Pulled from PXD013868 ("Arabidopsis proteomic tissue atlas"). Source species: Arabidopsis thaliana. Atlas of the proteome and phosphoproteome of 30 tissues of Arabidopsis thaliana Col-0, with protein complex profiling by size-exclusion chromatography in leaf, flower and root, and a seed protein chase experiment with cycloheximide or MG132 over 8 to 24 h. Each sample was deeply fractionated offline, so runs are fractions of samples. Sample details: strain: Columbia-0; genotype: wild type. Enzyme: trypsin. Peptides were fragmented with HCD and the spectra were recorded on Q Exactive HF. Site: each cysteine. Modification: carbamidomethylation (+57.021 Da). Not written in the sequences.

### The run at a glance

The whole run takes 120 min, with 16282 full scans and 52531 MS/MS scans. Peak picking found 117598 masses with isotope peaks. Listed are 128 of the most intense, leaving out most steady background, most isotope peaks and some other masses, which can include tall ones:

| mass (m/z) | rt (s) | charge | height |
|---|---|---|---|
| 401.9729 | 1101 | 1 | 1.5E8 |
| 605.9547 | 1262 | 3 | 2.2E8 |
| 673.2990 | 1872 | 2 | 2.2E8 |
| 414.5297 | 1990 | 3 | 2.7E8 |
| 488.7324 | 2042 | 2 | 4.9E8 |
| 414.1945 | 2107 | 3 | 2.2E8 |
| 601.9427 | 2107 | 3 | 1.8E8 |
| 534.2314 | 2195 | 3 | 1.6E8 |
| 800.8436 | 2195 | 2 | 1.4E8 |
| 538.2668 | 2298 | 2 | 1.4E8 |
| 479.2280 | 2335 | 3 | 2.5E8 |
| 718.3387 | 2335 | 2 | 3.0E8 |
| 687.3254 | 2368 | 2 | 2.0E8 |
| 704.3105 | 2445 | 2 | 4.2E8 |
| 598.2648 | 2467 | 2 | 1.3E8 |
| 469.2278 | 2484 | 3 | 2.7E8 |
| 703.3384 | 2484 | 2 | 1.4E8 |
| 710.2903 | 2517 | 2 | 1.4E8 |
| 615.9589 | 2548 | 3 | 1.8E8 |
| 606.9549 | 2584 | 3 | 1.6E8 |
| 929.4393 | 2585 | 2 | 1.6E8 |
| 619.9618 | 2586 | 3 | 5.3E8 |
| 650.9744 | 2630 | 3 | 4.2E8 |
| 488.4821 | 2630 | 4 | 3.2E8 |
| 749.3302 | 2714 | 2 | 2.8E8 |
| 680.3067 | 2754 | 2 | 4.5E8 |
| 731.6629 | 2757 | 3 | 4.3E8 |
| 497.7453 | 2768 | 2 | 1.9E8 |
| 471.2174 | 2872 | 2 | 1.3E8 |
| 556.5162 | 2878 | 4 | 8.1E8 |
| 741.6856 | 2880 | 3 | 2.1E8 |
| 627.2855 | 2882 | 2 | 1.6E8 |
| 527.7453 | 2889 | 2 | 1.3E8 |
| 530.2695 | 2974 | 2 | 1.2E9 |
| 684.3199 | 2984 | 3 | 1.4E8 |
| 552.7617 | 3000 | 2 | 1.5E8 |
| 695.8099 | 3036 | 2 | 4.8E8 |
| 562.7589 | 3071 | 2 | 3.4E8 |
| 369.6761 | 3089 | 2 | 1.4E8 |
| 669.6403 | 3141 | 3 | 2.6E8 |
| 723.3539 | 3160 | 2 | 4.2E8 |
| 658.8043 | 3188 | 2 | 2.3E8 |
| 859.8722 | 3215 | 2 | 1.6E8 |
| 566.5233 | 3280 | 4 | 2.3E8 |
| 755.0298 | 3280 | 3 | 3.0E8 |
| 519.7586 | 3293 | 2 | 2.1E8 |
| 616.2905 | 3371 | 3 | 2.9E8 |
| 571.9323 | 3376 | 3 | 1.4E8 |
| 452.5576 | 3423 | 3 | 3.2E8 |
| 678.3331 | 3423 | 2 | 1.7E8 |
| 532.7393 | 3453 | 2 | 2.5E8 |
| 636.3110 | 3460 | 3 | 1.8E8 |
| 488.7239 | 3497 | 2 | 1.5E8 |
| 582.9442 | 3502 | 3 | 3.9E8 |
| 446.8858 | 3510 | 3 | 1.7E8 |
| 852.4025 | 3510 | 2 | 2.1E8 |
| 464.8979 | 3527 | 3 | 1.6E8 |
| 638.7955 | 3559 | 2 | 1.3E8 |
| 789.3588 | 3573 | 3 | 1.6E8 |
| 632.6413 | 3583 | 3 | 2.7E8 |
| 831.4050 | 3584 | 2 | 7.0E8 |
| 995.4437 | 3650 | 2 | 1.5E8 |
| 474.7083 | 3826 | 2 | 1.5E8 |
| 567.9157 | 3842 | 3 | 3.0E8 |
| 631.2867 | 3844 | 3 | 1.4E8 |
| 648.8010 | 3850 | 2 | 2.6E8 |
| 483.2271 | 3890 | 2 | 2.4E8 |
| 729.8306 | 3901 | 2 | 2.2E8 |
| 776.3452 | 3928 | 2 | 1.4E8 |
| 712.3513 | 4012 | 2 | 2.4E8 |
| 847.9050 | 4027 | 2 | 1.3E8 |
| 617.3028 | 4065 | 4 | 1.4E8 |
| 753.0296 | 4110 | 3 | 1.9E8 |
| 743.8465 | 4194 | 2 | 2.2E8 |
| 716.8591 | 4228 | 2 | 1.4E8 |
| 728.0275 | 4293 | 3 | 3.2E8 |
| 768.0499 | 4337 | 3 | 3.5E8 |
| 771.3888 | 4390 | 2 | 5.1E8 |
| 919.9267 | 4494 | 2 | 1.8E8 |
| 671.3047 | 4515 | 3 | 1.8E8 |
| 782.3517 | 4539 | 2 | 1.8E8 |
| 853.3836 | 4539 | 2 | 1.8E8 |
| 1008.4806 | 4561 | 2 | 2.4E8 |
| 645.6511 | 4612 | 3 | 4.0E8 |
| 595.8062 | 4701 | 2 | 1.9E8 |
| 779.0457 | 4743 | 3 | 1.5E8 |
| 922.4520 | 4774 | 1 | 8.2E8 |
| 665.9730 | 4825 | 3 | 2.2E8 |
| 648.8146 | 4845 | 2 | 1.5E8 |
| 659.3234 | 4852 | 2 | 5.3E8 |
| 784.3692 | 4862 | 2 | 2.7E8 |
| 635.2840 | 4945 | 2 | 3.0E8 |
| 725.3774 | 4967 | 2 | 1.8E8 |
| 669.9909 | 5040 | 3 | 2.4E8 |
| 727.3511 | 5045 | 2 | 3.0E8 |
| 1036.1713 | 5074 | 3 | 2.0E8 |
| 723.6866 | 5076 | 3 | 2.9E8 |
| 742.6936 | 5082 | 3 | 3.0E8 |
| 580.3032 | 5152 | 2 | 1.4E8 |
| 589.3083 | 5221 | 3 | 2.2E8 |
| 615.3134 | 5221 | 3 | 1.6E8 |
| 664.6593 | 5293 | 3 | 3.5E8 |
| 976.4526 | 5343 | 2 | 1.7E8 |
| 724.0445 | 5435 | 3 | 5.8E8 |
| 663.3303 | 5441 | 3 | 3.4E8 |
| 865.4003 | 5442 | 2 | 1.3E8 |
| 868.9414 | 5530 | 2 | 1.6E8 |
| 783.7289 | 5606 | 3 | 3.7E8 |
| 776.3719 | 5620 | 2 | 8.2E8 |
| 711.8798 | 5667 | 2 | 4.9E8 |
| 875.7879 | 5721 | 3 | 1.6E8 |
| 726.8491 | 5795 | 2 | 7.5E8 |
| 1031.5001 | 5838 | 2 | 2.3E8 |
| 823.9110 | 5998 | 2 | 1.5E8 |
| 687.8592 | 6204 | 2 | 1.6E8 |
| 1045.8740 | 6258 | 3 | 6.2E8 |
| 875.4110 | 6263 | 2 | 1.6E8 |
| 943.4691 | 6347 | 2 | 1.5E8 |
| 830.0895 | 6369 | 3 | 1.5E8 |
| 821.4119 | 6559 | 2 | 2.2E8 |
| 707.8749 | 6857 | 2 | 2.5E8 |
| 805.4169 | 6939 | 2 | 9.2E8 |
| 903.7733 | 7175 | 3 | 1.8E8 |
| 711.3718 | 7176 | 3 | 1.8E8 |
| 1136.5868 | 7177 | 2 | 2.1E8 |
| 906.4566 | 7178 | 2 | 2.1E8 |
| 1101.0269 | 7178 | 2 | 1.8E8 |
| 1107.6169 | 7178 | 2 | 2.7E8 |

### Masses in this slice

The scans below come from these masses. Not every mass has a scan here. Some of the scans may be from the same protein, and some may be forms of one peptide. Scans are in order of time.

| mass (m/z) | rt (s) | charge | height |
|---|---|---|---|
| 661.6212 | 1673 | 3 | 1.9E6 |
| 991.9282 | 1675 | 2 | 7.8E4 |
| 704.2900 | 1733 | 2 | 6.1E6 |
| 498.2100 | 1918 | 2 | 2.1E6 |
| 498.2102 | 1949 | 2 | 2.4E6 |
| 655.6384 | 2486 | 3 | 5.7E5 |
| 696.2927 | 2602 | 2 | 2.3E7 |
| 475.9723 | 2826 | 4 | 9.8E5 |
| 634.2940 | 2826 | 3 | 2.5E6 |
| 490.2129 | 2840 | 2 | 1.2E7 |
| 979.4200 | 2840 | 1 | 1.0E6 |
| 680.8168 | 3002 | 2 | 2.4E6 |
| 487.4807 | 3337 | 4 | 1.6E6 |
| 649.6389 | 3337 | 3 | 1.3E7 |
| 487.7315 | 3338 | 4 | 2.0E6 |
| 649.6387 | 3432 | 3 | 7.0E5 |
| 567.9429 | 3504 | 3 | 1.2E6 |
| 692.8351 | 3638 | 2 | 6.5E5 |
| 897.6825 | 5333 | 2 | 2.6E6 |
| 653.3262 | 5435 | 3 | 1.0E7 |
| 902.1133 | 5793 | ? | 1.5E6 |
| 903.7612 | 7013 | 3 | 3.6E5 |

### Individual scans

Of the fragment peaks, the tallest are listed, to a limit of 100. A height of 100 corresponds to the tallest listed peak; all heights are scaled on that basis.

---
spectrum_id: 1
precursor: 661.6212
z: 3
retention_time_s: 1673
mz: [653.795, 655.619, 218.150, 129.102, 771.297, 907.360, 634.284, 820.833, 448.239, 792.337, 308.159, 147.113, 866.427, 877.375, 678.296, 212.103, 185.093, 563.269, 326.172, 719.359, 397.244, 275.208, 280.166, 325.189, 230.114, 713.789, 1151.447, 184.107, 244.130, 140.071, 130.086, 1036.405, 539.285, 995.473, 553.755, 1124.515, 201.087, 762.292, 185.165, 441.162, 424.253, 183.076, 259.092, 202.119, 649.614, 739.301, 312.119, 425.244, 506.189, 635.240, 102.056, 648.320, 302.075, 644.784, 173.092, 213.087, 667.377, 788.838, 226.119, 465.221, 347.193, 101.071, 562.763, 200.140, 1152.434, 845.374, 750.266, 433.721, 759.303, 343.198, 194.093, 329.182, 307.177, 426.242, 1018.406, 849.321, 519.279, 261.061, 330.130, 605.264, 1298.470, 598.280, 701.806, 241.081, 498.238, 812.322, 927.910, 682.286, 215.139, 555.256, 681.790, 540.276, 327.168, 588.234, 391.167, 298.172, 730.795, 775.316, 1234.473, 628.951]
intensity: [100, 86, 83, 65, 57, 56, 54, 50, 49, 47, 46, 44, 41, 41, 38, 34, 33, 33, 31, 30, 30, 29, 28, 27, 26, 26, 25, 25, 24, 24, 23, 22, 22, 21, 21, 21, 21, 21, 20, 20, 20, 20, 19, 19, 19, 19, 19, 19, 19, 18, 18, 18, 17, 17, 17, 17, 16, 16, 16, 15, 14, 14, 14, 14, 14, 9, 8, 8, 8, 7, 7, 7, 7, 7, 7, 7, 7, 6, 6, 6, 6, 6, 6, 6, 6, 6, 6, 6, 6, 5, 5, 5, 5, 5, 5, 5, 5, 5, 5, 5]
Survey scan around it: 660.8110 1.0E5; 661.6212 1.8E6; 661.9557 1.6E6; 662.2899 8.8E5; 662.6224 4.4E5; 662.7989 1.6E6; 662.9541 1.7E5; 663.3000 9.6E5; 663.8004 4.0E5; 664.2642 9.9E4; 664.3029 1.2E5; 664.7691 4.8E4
Annotation:
- 147.113: y1
- 218.150: y2
- 347.193: y3
- 448.239: y4
- 563.269: y5
- 678.296: y6
- 792.337: y7
- 907.360: y8
- 1036.405: y9
- 1151.447: y10
- 1298.470: y11
- 713.789: y12++
- 771.297: y13++
- 820.833: y14++
- 877.375: y15++
- 927.910: y16++
- 230.114: b2
- 343.198: b3
- 129.102: y1-H2O
- 130.086: y1-NH3
- 200.140: y2-H2O
- 329.182: y3-H2O
- 775.316: y7-NH3
- 1018.406: y9-H2O
- 1234.473: y11-CH4SO
- 681.790: y12-CH4SO++
- 739.301: y13-CH4SO++
- 762.292: y13-H2O++
- 788.838: y14-CH4SO++
- 812.322: y14-NH3++
- 845.374: y15-CH4SO++
- 212.103: b2-H2O
- 213.087: b2-NH3
- 325.189: b3-H2O
- 326.172: b3-NH3
- 424.253: b4-H2O
- 425.244: b4-NH3
- 539.285: b5-H2O
- 667.377: b6-H2O
- 465.221: b8-H2O++
- 759.303: b13-H2O++
- 101.071: a1
- 202.119: a2
- 655.619: precursor-H2O+++
- 173.092: internal-EA-CO
- 183.076: internal-EA-H2O
- 201.087: internal-EA
- 215.139: internal-TL
- 244.130: internal-DK
- 391.167: internal-DKM(ox)
- 506.189: internal-DKM(ox)D
- 102.056: imm. E
- 682.286: y12-CH4SO++ M+1
Putative IDs:
* QTLVDKM(ox)DEDNDDTEAK (confidence 0.99)
Protein: Polynucleotide 3'-phosphatase ZDP (ZDP, Q84JE8)

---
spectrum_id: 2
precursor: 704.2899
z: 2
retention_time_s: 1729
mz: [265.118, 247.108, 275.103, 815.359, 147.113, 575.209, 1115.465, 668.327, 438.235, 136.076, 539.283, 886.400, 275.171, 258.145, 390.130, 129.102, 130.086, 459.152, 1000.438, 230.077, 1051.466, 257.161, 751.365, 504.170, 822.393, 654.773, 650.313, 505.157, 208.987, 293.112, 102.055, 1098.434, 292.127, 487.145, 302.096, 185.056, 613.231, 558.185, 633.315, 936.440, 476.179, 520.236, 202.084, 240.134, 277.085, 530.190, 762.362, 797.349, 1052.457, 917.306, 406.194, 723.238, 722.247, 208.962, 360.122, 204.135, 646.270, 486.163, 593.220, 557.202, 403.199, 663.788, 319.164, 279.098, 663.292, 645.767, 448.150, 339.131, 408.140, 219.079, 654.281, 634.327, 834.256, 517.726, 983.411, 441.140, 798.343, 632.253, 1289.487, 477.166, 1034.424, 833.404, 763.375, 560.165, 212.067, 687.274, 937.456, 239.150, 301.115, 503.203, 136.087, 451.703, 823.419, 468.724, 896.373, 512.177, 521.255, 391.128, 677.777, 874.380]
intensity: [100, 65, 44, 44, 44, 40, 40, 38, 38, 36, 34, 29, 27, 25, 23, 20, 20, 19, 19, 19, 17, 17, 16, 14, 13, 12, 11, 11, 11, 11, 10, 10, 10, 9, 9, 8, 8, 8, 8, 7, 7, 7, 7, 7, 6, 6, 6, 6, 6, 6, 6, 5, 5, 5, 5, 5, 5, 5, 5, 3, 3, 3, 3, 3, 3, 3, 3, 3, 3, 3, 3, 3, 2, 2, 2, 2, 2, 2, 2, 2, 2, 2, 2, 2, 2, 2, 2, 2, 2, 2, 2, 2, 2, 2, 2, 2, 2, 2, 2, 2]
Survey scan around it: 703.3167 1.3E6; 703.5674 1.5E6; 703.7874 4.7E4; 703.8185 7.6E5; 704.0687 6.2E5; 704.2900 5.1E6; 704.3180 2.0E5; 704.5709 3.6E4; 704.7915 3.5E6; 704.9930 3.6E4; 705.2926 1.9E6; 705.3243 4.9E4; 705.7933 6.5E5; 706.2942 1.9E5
Annotation:
- 147.113: y1
- 275.171: y2
- 438.235: y3
- 539.283: y4
- 668.327: y5
- 815.359: y6
- 886.400: y7
- 1000.438: y8
- 1115.465: y9
- 293.112: b2
- 408.140: b3
- 593.220: b5
- 129.102: y1-H2O
- 130.086: y1-NH3
- 257.161: y2-H2O
- 258.145: y2-NH3
- 650.313: y5-H2O
- 751.365: y6-CH4SO
- 797.349: y6-H2O
- 936.440: y8-CH4SO
- 983.411: y8-NH3
- 1051.466: y9-CH4SO
- 1098.434: y9-NH3
- 275.103: b2-H2O
- 390.130: b3-H2O
- 504.170: b4-H2O
- 505.157: b4-NH3
- 575.209: b5-H2O
- 722.247: b6-H2O
- 102.055: a1
- 265.118: a2
- 202.084: internal-DN-CO
- 219.079: internal-AM(ox)
- 230.077: internal-DN
- 277.085: internal-M(ox)E
- 279.098: internal-YD
- 292.127: internal-YQ
- 301.115: internal-DNA
- 448.150: internal-DNAM(ox)
- 136.076: imm. Y
Putative IDs:
* EYDNAM(ox)ETYQK (confidence 0.99)
Protein: Hsp70-Hsp90 organizing protein 2 (HOP2, Q5XEP2)

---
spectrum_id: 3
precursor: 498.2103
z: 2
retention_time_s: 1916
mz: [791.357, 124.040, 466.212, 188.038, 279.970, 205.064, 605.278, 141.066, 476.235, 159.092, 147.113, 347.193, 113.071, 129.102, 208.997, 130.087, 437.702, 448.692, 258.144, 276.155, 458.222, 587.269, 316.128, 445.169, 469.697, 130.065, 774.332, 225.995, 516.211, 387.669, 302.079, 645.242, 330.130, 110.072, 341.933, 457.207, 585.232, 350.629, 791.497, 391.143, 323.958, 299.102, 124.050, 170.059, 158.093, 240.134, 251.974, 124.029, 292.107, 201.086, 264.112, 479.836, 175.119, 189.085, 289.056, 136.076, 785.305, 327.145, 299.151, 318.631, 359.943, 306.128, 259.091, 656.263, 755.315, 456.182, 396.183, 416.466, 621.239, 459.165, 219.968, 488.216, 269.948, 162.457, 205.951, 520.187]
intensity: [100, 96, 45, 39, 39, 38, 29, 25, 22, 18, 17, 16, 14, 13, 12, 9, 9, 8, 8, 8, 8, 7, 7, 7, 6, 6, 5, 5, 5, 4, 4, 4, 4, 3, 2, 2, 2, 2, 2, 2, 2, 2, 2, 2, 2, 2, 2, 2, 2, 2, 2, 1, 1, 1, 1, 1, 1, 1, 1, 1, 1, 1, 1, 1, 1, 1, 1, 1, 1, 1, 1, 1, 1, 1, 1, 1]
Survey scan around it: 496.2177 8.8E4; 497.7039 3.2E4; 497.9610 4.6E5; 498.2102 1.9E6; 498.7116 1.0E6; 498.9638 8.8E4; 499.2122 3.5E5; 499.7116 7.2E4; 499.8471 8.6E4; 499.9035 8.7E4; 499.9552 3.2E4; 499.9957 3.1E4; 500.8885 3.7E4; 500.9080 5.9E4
Annotation:
- 147.113: y1
- 276.155: y2
- 347.193: y3
- 476.235: y4
- 605.278: y5
- 791.357: y6
- 396.183: y6++
- 469.697: y7++
- 205.064: b2
- 391.143: b3
- 520.187: b4
- 129.102: y1-H2O
- 130.087: y1-NH3
- 258.144: y2-H2O
- 458.222: y4-H2O
- 587.269: y5-H2O
- 774.332: y6-NH3
- 387.669: y6-NH3++
- 437.702: y7-CH4SO++
- 141.066: b2-CH4SO
- 327.145: b3-CH4SO
- 585.232: b5-CH4SO
- 656.263: b6-CH4SO
- 785.305: b7-CH4SO
- 466.212: precursor-CH4SO++
- 201.086: internal-EA
- 259.091: internal-EE
- 316.128: internal-WE
- 330.130: internal-EEA
- 445.169: internal-WEE
- 516.211: internal-WEEA
- 159.092: imm. W
Putative IDs:
* GM(ox)WEEAEK (confidence 0.99)
Protein: ER membrane protein complex subunit 2 (AT9943_LOCUS10125, A0A7G2EFN1)

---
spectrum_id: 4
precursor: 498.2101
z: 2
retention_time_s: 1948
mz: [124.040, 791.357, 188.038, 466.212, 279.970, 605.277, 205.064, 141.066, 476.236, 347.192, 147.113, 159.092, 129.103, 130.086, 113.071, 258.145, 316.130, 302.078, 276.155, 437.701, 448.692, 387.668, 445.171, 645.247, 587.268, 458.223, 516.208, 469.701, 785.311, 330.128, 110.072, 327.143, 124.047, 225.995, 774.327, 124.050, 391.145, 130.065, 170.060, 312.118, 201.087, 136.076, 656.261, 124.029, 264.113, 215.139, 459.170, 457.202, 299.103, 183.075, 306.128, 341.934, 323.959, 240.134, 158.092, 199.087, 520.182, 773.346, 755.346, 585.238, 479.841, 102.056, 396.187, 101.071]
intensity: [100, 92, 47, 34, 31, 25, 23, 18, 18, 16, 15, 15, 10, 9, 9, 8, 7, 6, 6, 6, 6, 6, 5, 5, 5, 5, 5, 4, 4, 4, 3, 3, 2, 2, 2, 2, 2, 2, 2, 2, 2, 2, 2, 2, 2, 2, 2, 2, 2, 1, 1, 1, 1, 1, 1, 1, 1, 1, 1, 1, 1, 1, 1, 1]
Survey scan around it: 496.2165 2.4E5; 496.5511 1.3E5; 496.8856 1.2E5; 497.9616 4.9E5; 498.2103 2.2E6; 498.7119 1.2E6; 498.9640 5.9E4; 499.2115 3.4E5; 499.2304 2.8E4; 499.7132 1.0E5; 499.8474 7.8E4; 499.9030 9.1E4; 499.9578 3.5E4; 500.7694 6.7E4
Same precursor as scan 3. The peaks in common include scan 3's b4, y1, y2, y3, y4, y5, y6 and y7++.
Annotation:
- 147.113: y1
- 276.155: y2
- 347.192: y3
- 476.236: y4
- 605.277: y5
- 791.357: y6
- 469.701: y7++
- 205.064: b2
- 391.145: b3
- 520.182: b4
- 129.103: y1-H2O
- 130.086: y1-NH3
- 258.145: y2-H2O
- 458.223: y4-H2O
- 587.268: y5-H2O
- 773.346: y6-H2O
- 774.327: y6-NH3
- 387.668: y6-NH3++
- 437.701: y7-CH4SO++
- 141.066: b2-CH4SO
- 327.143: b3-CH4SO
- 785.311: b7-CH4SO
- 466.212: precursor-CH4SO++
- 183.075: internal-EA-H2O
- 201.087: internal-EA
- 312.118: internal-EEA-H2O
- 316.130: internal-WE
- 330.128: internal-EEA
- 445.171: internal-WEE
- 459.170: internal-EEAE
- 516.208: internal-WEEA
- 102.056: imm. E
- 159.092: imm. W
Putative IDs:
* GM(ox)WEEAEK (confidence 0.99)
Protein: ER membrane protein complex subunit 2 (AT9943_LOCUS10125, A0A7G2EFN1)

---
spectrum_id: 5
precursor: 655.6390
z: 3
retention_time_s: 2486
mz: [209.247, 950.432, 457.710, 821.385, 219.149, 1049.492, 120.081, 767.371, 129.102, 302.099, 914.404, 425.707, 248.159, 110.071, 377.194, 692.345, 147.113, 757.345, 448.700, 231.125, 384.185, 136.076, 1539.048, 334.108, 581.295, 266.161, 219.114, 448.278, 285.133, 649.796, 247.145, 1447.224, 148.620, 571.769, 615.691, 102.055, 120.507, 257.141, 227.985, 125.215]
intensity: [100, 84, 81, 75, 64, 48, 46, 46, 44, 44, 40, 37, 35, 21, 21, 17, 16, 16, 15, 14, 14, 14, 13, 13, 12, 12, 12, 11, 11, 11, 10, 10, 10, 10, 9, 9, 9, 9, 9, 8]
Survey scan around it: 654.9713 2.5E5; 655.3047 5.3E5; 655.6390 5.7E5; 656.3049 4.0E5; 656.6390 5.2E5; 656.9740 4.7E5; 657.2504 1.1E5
Annotation:
- 147.113: y1
- 248.159: y2
- 448.278: y4
- 692.345: y6
- 821.385: y7
- 950.432: y8
- 1049.492: y9
- 266.161: b2
- 581.295: b5
- 767.371: b7
- 384.185: b7++
- 914.404: b8
- 457.710: b8++
- 571.769: b10++
- 129.102: y1-H2O
- 448.700: b8-H2O++
- 334.108: internal-GEM(ox)
- 102.055: imm. E
- 110.071: imm. H
Putative IDs:
* KHSEVGEM(ox)VEEDESLTK isolated at M+2 (confidence 0.99)
Protein: Polynucleotide 3'-phosphatase ZDP (ZDP, Q84JE8)

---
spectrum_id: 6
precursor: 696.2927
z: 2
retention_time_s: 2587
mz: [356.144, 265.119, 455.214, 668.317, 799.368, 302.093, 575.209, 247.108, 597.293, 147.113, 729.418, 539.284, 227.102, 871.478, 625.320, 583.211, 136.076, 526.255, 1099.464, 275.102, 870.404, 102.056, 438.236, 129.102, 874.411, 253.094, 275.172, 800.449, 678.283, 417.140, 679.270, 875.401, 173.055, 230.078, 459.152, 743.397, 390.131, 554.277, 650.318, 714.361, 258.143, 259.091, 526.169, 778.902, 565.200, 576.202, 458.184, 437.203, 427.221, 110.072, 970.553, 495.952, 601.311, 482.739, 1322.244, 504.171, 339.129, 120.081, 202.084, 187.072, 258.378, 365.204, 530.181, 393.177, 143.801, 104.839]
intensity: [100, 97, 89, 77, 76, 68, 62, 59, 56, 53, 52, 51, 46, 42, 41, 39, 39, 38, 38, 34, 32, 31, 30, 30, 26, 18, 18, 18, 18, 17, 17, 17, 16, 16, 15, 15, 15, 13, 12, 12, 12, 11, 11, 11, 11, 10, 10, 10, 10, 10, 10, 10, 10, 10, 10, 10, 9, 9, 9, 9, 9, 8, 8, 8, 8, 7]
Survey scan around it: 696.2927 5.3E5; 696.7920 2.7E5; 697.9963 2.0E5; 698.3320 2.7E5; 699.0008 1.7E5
Relative to scan 2, the neutral mass is about 15.99 Da lighter. Recurring here: scan 2's y1, y2, y3 and y4. Moved by the same mass: scan 2's y6 to 799.368, y7 to 870.404.
Annotation:
- 147.113: y1
- 275.172: y2
- 438.236: y3
- 539.284: y4
- 799.368: y6
- 870.404: y7
- 129.102: y1-H2O
- 258.143: y2-NH3
- 650.318: y5-H2O
- 275.102: b2-H2O
- 390.131: b3-H2O
- 504.171: b4-H2O
- 575.209: b5-H2O
- 102.056: a1
- 265.119: a2
- 393.177: internal-TYQ
- 136.076: imm. Y
Putative IDs:
* EYDNAMETYQK (confidence 0.99)
Protein: Hsp70-Hsp90 organizing protein 2 (HOP2, Q5XEP2)

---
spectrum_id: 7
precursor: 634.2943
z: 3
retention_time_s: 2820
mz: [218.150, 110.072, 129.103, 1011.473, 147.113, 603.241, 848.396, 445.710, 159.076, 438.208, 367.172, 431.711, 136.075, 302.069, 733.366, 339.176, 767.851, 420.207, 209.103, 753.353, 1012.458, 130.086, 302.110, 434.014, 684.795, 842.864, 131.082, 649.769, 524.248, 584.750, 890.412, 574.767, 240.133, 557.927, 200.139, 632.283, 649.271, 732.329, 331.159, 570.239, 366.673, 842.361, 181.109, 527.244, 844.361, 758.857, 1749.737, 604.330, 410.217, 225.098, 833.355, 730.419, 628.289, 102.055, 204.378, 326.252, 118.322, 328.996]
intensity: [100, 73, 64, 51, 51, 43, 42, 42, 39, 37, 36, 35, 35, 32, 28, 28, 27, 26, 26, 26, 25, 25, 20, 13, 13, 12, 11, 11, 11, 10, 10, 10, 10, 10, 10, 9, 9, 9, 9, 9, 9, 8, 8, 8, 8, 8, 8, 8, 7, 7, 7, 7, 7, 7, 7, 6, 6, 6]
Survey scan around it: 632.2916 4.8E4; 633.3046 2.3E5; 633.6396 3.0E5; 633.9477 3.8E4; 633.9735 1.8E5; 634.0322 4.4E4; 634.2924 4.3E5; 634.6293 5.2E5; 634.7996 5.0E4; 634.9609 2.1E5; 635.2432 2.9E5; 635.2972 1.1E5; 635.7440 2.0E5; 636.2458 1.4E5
Annotation:
- 147.113: y1
- 218.150: y2
- 420.207: y4
- 604.330: y6
- 733.366: y7
- 848.396: y8
- 1011.473: y9
- 574.767: y10++
- 632.283: y11++
- 732.329: y13++
- 767.851: y14++
- 557.927: y15+++
- 159.076: b2
- 367.172: b4
- 438.208: b5
- 753.353: b8
- 890.412: b9
- 445.710: b9++
- 527.244: b10++
- 584.750: b11++
- 649.271: b12++
- 684.795: b13++
- 842.361: b16++
- 129.103: y1-H2O
- 130.086: y1-NH3
- 200.139: y2-H2O
- 758.857: y14-H2O++
- 833.355: b16-H2O++
- 131.082: a2
- 339.176: a4
- 410.217: a5
- 628.289: precursor-H2O+++
- 181.109: internal-AH-CO
- 209.103: internal-AH
- 102.055: imm. E
- 110.072: imm. H
- 136.075: imm. Y
- 649.769: b12++ M+1
- 842.864: b16++ M+1
Putative IDs:
* SAAHASLN(deam)HYDEALSDAK (confidence 0.98)
Protein: Hsp70-Hsp90 organizing protein 2 (HOP2, Q5XEP2)

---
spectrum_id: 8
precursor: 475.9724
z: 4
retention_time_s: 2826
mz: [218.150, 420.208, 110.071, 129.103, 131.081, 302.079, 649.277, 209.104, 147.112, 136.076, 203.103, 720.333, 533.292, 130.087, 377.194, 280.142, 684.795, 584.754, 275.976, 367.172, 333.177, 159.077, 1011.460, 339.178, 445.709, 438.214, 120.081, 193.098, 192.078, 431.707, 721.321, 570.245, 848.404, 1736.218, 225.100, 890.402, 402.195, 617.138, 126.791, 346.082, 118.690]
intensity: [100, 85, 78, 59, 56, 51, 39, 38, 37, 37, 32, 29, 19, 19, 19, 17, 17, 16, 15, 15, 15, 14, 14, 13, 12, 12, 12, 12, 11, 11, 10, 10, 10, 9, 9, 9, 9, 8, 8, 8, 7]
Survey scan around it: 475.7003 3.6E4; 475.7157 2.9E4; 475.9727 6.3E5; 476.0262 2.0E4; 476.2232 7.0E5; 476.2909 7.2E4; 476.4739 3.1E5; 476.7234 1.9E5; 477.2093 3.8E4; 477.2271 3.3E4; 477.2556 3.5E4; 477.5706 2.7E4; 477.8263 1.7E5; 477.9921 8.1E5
Same neutral mass as scan 7, at another charge and at about the same time. Recurring here: that scan's b11++, b12++, b13++, y1, y2, y4, y8 and y9.
Annotation:
- 147.112: y1
- 218.150: y2
- 333.177: y3
- 420.208: y4
- 533.292: y5
- 848.404: y8
- 1011.460: y9
- 159.077: b2
- 367.172: b4
- 438.214: b5
- 890.402: b9
- 445.709: b9++
- 584.754: b11++
- 649.277: b12++
- 684.795: b13++
- 129.103: y1-H2O
- 130.087: y1-NH3
- 402.195: y4-H2O
- 131.081: a2
- 339.178: a4
- 209.104: internal-AH
- 280.142: internal-AAH
- 110.071: imm. H
- 136.076: imm. Y
Putative IDs:
* SAAHASLN(deam)HYDEALSDAK (confidence 0.90)
Protein: Hsp70-Hsp90 organizing protein 2 (HOP2, Q5XEP2)

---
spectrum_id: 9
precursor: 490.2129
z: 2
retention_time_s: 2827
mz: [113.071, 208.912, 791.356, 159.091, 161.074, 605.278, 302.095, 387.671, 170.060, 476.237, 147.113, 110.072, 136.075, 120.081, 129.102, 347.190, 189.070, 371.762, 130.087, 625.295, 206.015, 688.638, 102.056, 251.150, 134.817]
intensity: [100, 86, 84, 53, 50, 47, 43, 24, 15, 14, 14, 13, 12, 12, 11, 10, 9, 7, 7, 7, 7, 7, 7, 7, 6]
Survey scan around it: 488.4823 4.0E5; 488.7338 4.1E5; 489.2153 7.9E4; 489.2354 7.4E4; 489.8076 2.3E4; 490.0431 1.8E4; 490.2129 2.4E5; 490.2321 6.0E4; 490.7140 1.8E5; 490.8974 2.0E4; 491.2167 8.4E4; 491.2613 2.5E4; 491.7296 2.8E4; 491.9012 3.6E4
Relative to scan 4, this peptide measures about 15.99 Da lighter. The peaks in common include that scan's y1, y3, y4, y5 and y6. Shifted by that mass: that scan's b2 to 189.070.
Annotation:
- 147.113: y1
- 347.190: y3
- 476.237: y4
- 605.278: y5
- 791.356: y6
- 189.070: b2
- 129.102: y1-H2O
- 130.087: y1-NH3
- 387.671: y6-NH3++
- 161.074: a2
- 102.056: imm. E
- 159.091: imm. W
Putative IDs:
* GMWEEAEK (confidence 0.99)
Protein: ER membrane protein complex subunit 2 (AT9943_LOCUS10125, A0A7G2EFN1)

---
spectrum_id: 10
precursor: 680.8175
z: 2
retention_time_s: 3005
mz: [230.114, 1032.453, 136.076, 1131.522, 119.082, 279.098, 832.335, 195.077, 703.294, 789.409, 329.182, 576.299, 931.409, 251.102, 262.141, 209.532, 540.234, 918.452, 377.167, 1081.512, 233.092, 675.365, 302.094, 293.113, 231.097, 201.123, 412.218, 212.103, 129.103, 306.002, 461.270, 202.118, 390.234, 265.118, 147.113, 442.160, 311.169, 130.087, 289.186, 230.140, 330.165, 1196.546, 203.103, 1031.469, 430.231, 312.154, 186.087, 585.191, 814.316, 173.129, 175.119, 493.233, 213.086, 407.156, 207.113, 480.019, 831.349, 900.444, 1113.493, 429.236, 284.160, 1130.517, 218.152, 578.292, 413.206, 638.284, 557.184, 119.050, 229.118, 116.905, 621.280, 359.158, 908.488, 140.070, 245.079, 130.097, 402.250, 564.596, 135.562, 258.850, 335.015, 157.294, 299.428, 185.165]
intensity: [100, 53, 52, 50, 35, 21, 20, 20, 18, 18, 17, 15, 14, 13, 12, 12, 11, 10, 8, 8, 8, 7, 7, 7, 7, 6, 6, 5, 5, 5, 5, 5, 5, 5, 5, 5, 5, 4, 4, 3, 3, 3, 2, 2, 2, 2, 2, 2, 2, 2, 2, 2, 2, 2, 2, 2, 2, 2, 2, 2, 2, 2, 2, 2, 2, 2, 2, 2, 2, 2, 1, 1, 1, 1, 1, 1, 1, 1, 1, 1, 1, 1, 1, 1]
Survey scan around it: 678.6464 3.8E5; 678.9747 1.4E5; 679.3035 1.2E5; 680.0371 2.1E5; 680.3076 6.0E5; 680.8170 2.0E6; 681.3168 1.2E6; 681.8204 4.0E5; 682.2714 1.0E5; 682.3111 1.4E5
Annotation:
- 147.113: y1
- 262.141: y2
- 377.167: y3
- 540.234: y4
- 703.294: y5
- 832.335: y6
- 931.409: y7
- 1032.453: y8
- 1131.522: y9
- 230.114: b2
- 329.182: b3
- 430.231: b4
- 129.103: y1-H2O
- 130.087: y1-NH3
- 359.158: y3-H2O
- 212.103: b2-H2O
- 213.086: b2-NH3
- 311.169: b3-H2O
- 312.154: b3-NH3
- 412.218: b4-H2O
- 413.206: b4-NH3
- 202.118: a2
- 173.129: internal-VT-CO
- 201.123: internal-VT
- 229.118: internal-VE
- 251.102: internal-YN(deam)-CO
- 265.118: internal-EY-CO
- 279.098: internal-YN(deam)
- 293.113: internal-EY
- 330.165: internal-TVE
- 429.236: internal-VTVE
- 442.160: internal-YYN(deam)
- 493.233: internal-TVEY
- 136.076: imm. Y
Putative IDs:
* TQVTVEYYN(deam)DK (confidence 0.99)
Protein: S-adenosylmethionine synthase 1 (SAM1, P23686)

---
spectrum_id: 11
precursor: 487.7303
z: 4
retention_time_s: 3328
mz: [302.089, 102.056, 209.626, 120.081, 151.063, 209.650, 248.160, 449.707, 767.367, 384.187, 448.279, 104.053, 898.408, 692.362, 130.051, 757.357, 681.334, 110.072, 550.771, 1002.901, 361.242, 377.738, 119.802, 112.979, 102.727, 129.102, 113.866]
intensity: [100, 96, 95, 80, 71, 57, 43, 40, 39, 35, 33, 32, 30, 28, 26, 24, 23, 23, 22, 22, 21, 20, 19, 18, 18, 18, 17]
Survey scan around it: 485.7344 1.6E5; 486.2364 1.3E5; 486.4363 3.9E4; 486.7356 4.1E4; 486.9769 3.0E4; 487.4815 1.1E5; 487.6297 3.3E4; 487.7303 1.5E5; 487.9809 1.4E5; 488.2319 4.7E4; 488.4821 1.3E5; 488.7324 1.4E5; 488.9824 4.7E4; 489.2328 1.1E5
Annotation:
- 248.160: y2
- 361.242: y3
- 448.279: y4
- 767.367: b7
- 384.187: b7++
- 898.408: b8
- 449.707: b8++
- 129.102: y1-H2O
- 102.056: imm. E
- 104.053: imm. M
- 110.072: imm. H
Putative IDs:
* KHSEVGEMVEEDESLTK isolated at M+1 (confidence 0.90)
Protein: Polynucleotide 3'-phosphatase ZDP (ZDP, Q84JE8)

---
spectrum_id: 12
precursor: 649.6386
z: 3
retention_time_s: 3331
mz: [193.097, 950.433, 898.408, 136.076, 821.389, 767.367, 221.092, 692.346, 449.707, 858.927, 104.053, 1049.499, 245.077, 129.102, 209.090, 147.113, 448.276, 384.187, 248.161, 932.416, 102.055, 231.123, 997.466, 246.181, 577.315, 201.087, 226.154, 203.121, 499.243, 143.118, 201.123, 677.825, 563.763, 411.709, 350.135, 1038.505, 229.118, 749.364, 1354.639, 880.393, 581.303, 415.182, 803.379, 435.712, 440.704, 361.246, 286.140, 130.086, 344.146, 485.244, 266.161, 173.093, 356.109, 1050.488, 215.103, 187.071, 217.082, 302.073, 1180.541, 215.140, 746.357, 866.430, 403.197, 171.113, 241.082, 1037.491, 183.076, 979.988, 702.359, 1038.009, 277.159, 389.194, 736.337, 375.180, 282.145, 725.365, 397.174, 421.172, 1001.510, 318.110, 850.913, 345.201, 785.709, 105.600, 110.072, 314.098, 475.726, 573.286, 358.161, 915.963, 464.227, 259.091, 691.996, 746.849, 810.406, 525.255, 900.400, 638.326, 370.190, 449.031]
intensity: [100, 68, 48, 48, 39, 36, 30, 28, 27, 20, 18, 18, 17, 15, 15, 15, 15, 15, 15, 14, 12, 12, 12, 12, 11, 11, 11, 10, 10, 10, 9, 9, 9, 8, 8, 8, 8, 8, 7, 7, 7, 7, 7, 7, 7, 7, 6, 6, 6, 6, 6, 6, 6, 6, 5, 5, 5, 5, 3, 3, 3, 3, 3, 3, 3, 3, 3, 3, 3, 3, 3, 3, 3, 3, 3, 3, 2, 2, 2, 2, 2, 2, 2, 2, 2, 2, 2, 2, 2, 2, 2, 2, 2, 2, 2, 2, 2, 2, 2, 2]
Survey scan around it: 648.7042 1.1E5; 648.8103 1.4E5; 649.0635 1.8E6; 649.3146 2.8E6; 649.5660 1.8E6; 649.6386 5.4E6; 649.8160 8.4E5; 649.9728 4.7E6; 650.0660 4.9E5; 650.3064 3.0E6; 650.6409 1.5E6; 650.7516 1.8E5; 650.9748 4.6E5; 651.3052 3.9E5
Annotation:
- 147.113: y1
- 248.161: y2
- 361.246: y3
- 448.276: y4
- 577.315: y5
- 692.346: y6
- 821.389: y7
- 950.433: y8
- 1049.499: y9
- 525.255: y9++
- 1180.541: y10
- 266.161: b2
- 581.303: b5
- 638.326: b6
- 767.367: b7
- 384.187: b7++
- 898.408: b8
- 449.707: b8++
- 499.243: b9++
- 563.763: b10++
- 129.102: y1-H2O
- 130.086: y1-NH3
- 803.379: y7-H2O
- 932.416: y8-H2O
- 464.227: b4-H2O
- 749.364: b7-H2O
- 375.180: b7-H2O++
- 880.393: b8-H2O
- 440.704: b8-H2O++
- 187.071: internal-GE
- 201.123: internal-SL
- 215.140: internal-LT
- 217.082: internal-SE
- 229.118: internal-EV
- 241.082: internal-EE-H2O
- 245.077: internal-ED
- 259.091: internal-EE
- 286.140: internal-EVG
- 318.110: internal-GEM
- 358.161: internal-VEE
- 415.182: internal-EVGE
- 102.055: imm. E
- 104.053: imm. M
- 110.072: imm. H
Putative IDs:
* KHSEVGEMVEEDESLTK (confidence 0.99)
Protein: Polynucleotide 3'-phosphatase ZDP (ZDP, Q84JE8)

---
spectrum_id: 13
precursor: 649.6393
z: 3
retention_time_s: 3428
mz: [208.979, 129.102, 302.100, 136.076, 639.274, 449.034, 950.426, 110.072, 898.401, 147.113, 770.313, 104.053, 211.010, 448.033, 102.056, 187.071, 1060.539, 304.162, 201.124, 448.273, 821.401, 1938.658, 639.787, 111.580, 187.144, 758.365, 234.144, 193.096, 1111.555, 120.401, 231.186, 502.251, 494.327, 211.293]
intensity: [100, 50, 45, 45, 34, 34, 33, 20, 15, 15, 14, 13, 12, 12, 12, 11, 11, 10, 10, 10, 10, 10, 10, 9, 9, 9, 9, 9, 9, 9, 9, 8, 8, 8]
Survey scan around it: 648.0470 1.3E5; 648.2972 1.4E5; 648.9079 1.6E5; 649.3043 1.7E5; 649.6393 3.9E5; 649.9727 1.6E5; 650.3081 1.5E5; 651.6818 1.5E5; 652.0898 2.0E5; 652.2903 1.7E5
The same precursor as scan 12, but 2 min later. Shared peaks include scan 12's b8, y1, y4 and y8.
Annotation:
- 147.113: y1
- 448.273: y4
- 950.426: y8
- 898.401: b8
- 129.102: y1-H2O
- 102.056: imm. E
- 104.053: imm. M
- 110.072: imm. H
Putative IDs:
* KHSEVGEMVEEDESLTK (confidence 0.90)
Protein: Polynucleotide 3'-phosphatase ZDP (ZDP, Q84JE8)

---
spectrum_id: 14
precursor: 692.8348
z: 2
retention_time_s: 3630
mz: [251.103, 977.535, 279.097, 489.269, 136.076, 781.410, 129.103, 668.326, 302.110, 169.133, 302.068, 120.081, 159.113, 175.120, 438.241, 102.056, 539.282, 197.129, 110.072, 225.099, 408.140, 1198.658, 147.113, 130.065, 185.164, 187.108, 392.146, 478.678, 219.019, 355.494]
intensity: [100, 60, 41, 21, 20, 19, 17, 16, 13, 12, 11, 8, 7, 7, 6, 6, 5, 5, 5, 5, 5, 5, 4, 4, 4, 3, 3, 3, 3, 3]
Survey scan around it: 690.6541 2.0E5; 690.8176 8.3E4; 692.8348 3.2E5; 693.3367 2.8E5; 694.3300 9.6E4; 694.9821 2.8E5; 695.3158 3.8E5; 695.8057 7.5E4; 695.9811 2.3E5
Annotation:
- 147.113: y1
- 438.241: y3
- 539.282: y4
- 668.326: y5
- 781.410: y6
- 977.535: y8
- 489.269: y8++
- 279.097: b2
- 408.140: b3
- 129.103: y1-H2O
- 251.103: a2
- 169.133: internal-PV-CO
- 197.129: internal-PV
- 102.056: imm. E
- 136.076: imm. Y
Putative IDs:
* DYEPVIQ(deam)TYQK (confidence 0.99)
Protein: Hsp70-Hsp90 organizing protein 2 (HOP2, Q5XEP2)

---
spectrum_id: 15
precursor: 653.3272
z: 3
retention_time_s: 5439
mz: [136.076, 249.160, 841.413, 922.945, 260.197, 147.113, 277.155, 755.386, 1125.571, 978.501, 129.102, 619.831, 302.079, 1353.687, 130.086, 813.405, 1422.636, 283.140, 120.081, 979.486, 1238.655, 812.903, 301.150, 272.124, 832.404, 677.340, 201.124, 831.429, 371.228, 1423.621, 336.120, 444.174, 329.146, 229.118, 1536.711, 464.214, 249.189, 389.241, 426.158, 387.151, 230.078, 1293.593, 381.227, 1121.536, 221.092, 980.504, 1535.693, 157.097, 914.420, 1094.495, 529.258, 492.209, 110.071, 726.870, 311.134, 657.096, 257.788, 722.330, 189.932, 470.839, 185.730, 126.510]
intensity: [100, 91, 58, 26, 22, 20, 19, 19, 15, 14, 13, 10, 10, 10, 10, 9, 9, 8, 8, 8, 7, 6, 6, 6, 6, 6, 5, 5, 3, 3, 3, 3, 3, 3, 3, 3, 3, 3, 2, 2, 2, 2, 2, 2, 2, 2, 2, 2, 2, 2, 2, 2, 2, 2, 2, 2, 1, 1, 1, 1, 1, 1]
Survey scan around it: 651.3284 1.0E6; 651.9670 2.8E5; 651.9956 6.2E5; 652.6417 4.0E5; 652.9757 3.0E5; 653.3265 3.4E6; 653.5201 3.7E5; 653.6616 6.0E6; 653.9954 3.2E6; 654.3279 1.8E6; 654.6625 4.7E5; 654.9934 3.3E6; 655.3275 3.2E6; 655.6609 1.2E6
Annotation:
- 147.113: y1
- 260.197: y2
- 389.241: y3
- 831.429: y7
- 978.501: y8
- 1125.571: y9
- 1238.655: y10
- 619.831: y10++
- 1353.687: y11
- 677.340: y11++
- 755.386: y13++
- 812.903: y14++
- 841.413: y15++
- 922.945: y16++
- 277.155: b2
- 129.102: y1-H2O
- 130.086: y1-NH3
- 371.228: y3-H2O
- 832.404: y15-H2O++
- 249.160: a2
- 979.486: precursor++
- 157.097: internal-GV
- 201.124: internal-DL-CO
- 221.092: internal-YG
- 229.118: internal-DL
- 230.078: internal-GDG
- 272.124: internal-DGV
- 329.146: internal-GDGV
- 336.120: internal-YGD
- 387.151: internal-DGVD
- 120.081: imm. F
- 136.076: imm. Y
- 813.405: y14++ M+1
Putative IDs:
* IYGDGVDLFFNRGDEIK (confidence 0.99)
Protein: Probable choline kinase 1 (CK1, Q9M9H6)

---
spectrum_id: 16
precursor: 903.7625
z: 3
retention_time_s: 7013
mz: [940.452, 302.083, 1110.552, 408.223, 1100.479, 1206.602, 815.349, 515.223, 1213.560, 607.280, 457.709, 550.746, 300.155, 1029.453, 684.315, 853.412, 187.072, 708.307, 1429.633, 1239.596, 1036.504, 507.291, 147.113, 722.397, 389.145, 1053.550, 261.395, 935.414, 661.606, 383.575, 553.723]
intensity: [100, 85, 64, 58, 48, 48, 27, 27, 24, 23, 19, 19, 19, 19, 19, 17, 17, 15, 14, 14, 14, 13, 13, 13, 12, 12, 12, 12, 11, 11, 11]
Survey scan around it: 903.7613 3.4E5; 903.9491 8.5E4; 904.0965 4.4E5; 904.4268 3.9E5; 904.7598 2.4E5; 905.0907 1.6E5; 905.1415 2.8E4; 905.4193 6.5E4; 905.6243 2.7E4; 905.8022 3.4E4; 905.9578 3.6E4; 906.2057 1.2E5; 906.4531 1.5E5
Annotation:
- 147.113: y1
- 408.223: y3
- 507.291: y4
- 722.397: y6
- 853.412: y7
- 940.452: y8
- 1053.550: y9
- 1110.552: y10
- 1239.596: y11
- 684.315: b6
- 815.349: b7
- 457.709: b8++
- 1029.453: b9
- 515.223: b9++
- 1100.479: b10
- 550.746: b10++
- 1213.560: b11
- 607.280: b11++
- 1036.504: y9-NH3
- 187.072: internal-DA
- 300.155: internal-DAL
Putative IDs:
* HNVGFEMVDALADAEGISMNTVNFK (confidence 0.99)
Protein: Peptidyl-tRNA hydrolase, chloroplastic (At1g18440, Q8GW64)

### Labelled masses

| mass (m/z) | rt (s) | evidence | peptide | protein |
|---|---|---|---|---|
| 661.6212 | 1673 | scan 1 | QTLVDKM(ox)DEDNDDTEAK | ZDP |
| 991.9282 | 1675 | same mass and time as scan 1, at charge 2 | QTLVDKM(ox)DEDNDDTEAK | ZDP |
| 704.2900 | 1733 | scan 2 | EYDNAM(ox)ETYQK | HOP2 |
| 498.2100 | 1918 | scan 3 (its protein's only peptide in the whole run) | GM(ox)WEEAEK | ER membrane protein complex subunit 2 (A0A7G2EFN1) (rests on one peptide) |
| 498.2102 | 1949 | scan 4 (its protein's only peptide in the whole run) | GM(ox)WEEAEK | ER membrane protein complex subunit 2 (A0A7G2EFN1) (rests on one peptide) |
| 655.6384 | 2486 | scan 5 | KHSEVGEM(ox)VEEDESLTK isolated at M+2 | ZDP |
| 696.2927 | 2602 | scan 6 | EYDNAMETYQK | HOP2 |
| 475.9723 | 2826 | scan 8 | SAAHASLN(deam)HYDEALSDAK | HOP2 |
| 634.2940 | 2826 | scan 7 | SAAHASLN(deam)HYDEALSDAK | HOP2 |
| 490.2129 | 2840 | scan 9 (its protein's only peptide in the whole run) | GMWEEAEK | ER membrane protein complex subunit 2 (A0A7G2EFN1) (rests on one peptide) |
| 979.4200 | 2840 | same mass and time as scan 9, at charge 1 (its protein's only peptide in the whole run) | GMWEEAEK | ER membrane protein complex subunit 2 (A0A7G2EFN1) (rests on one peptide) |
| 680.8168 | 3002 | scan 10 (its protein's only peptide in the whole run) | TQVTVEYYN(deam)DK | SAM1 (rests on one peptide) |
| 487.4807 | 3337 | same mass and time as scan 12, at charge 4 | KHSEVGEMVEEDESLTK | ZDP |
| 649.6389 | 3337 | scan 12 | KHSEVGEMVEEDESLTK | ZDP |
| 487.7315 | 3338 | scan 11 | KHSEVGEMVEEDESLTK isolated at M+1 | ZDP |
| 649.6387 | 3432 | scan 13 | KHSEVGEMVEEDESLTK | ZDP |
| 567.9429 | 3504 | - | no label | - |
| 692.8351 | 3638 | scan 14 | DYEPVIQ(deam)TYQK | HOP2 |
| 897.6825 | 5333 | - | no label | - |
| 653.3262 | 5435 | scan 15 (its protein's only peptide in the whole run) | IYGDGVDLFFNRGDEIK | CK1 (rests on one peptide) |
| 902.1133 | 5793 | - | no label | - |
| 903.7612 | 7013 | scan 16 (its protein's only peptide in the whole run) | HNVGFEMVDALADAEGISMNTVNFK | At1g18440 (rests on one peptide) |

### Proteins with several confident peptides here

- Scans 1, 5, 11, 12 and 13: 2 peptides of Polynucleotide 3'-phosphatase ZDP (ZDP, Q84JE8). These scans cover residues 412-428 and 439-455 of its 694 residues.
- Scans 2, 6, 7, 8 and 14: 3 peptides of Hsp70-Hsp90 organizing protein 2 (HOP2, Q5XEP2). These scans cover residues 43-60, 337-347 and 465-475 of its 571 residues.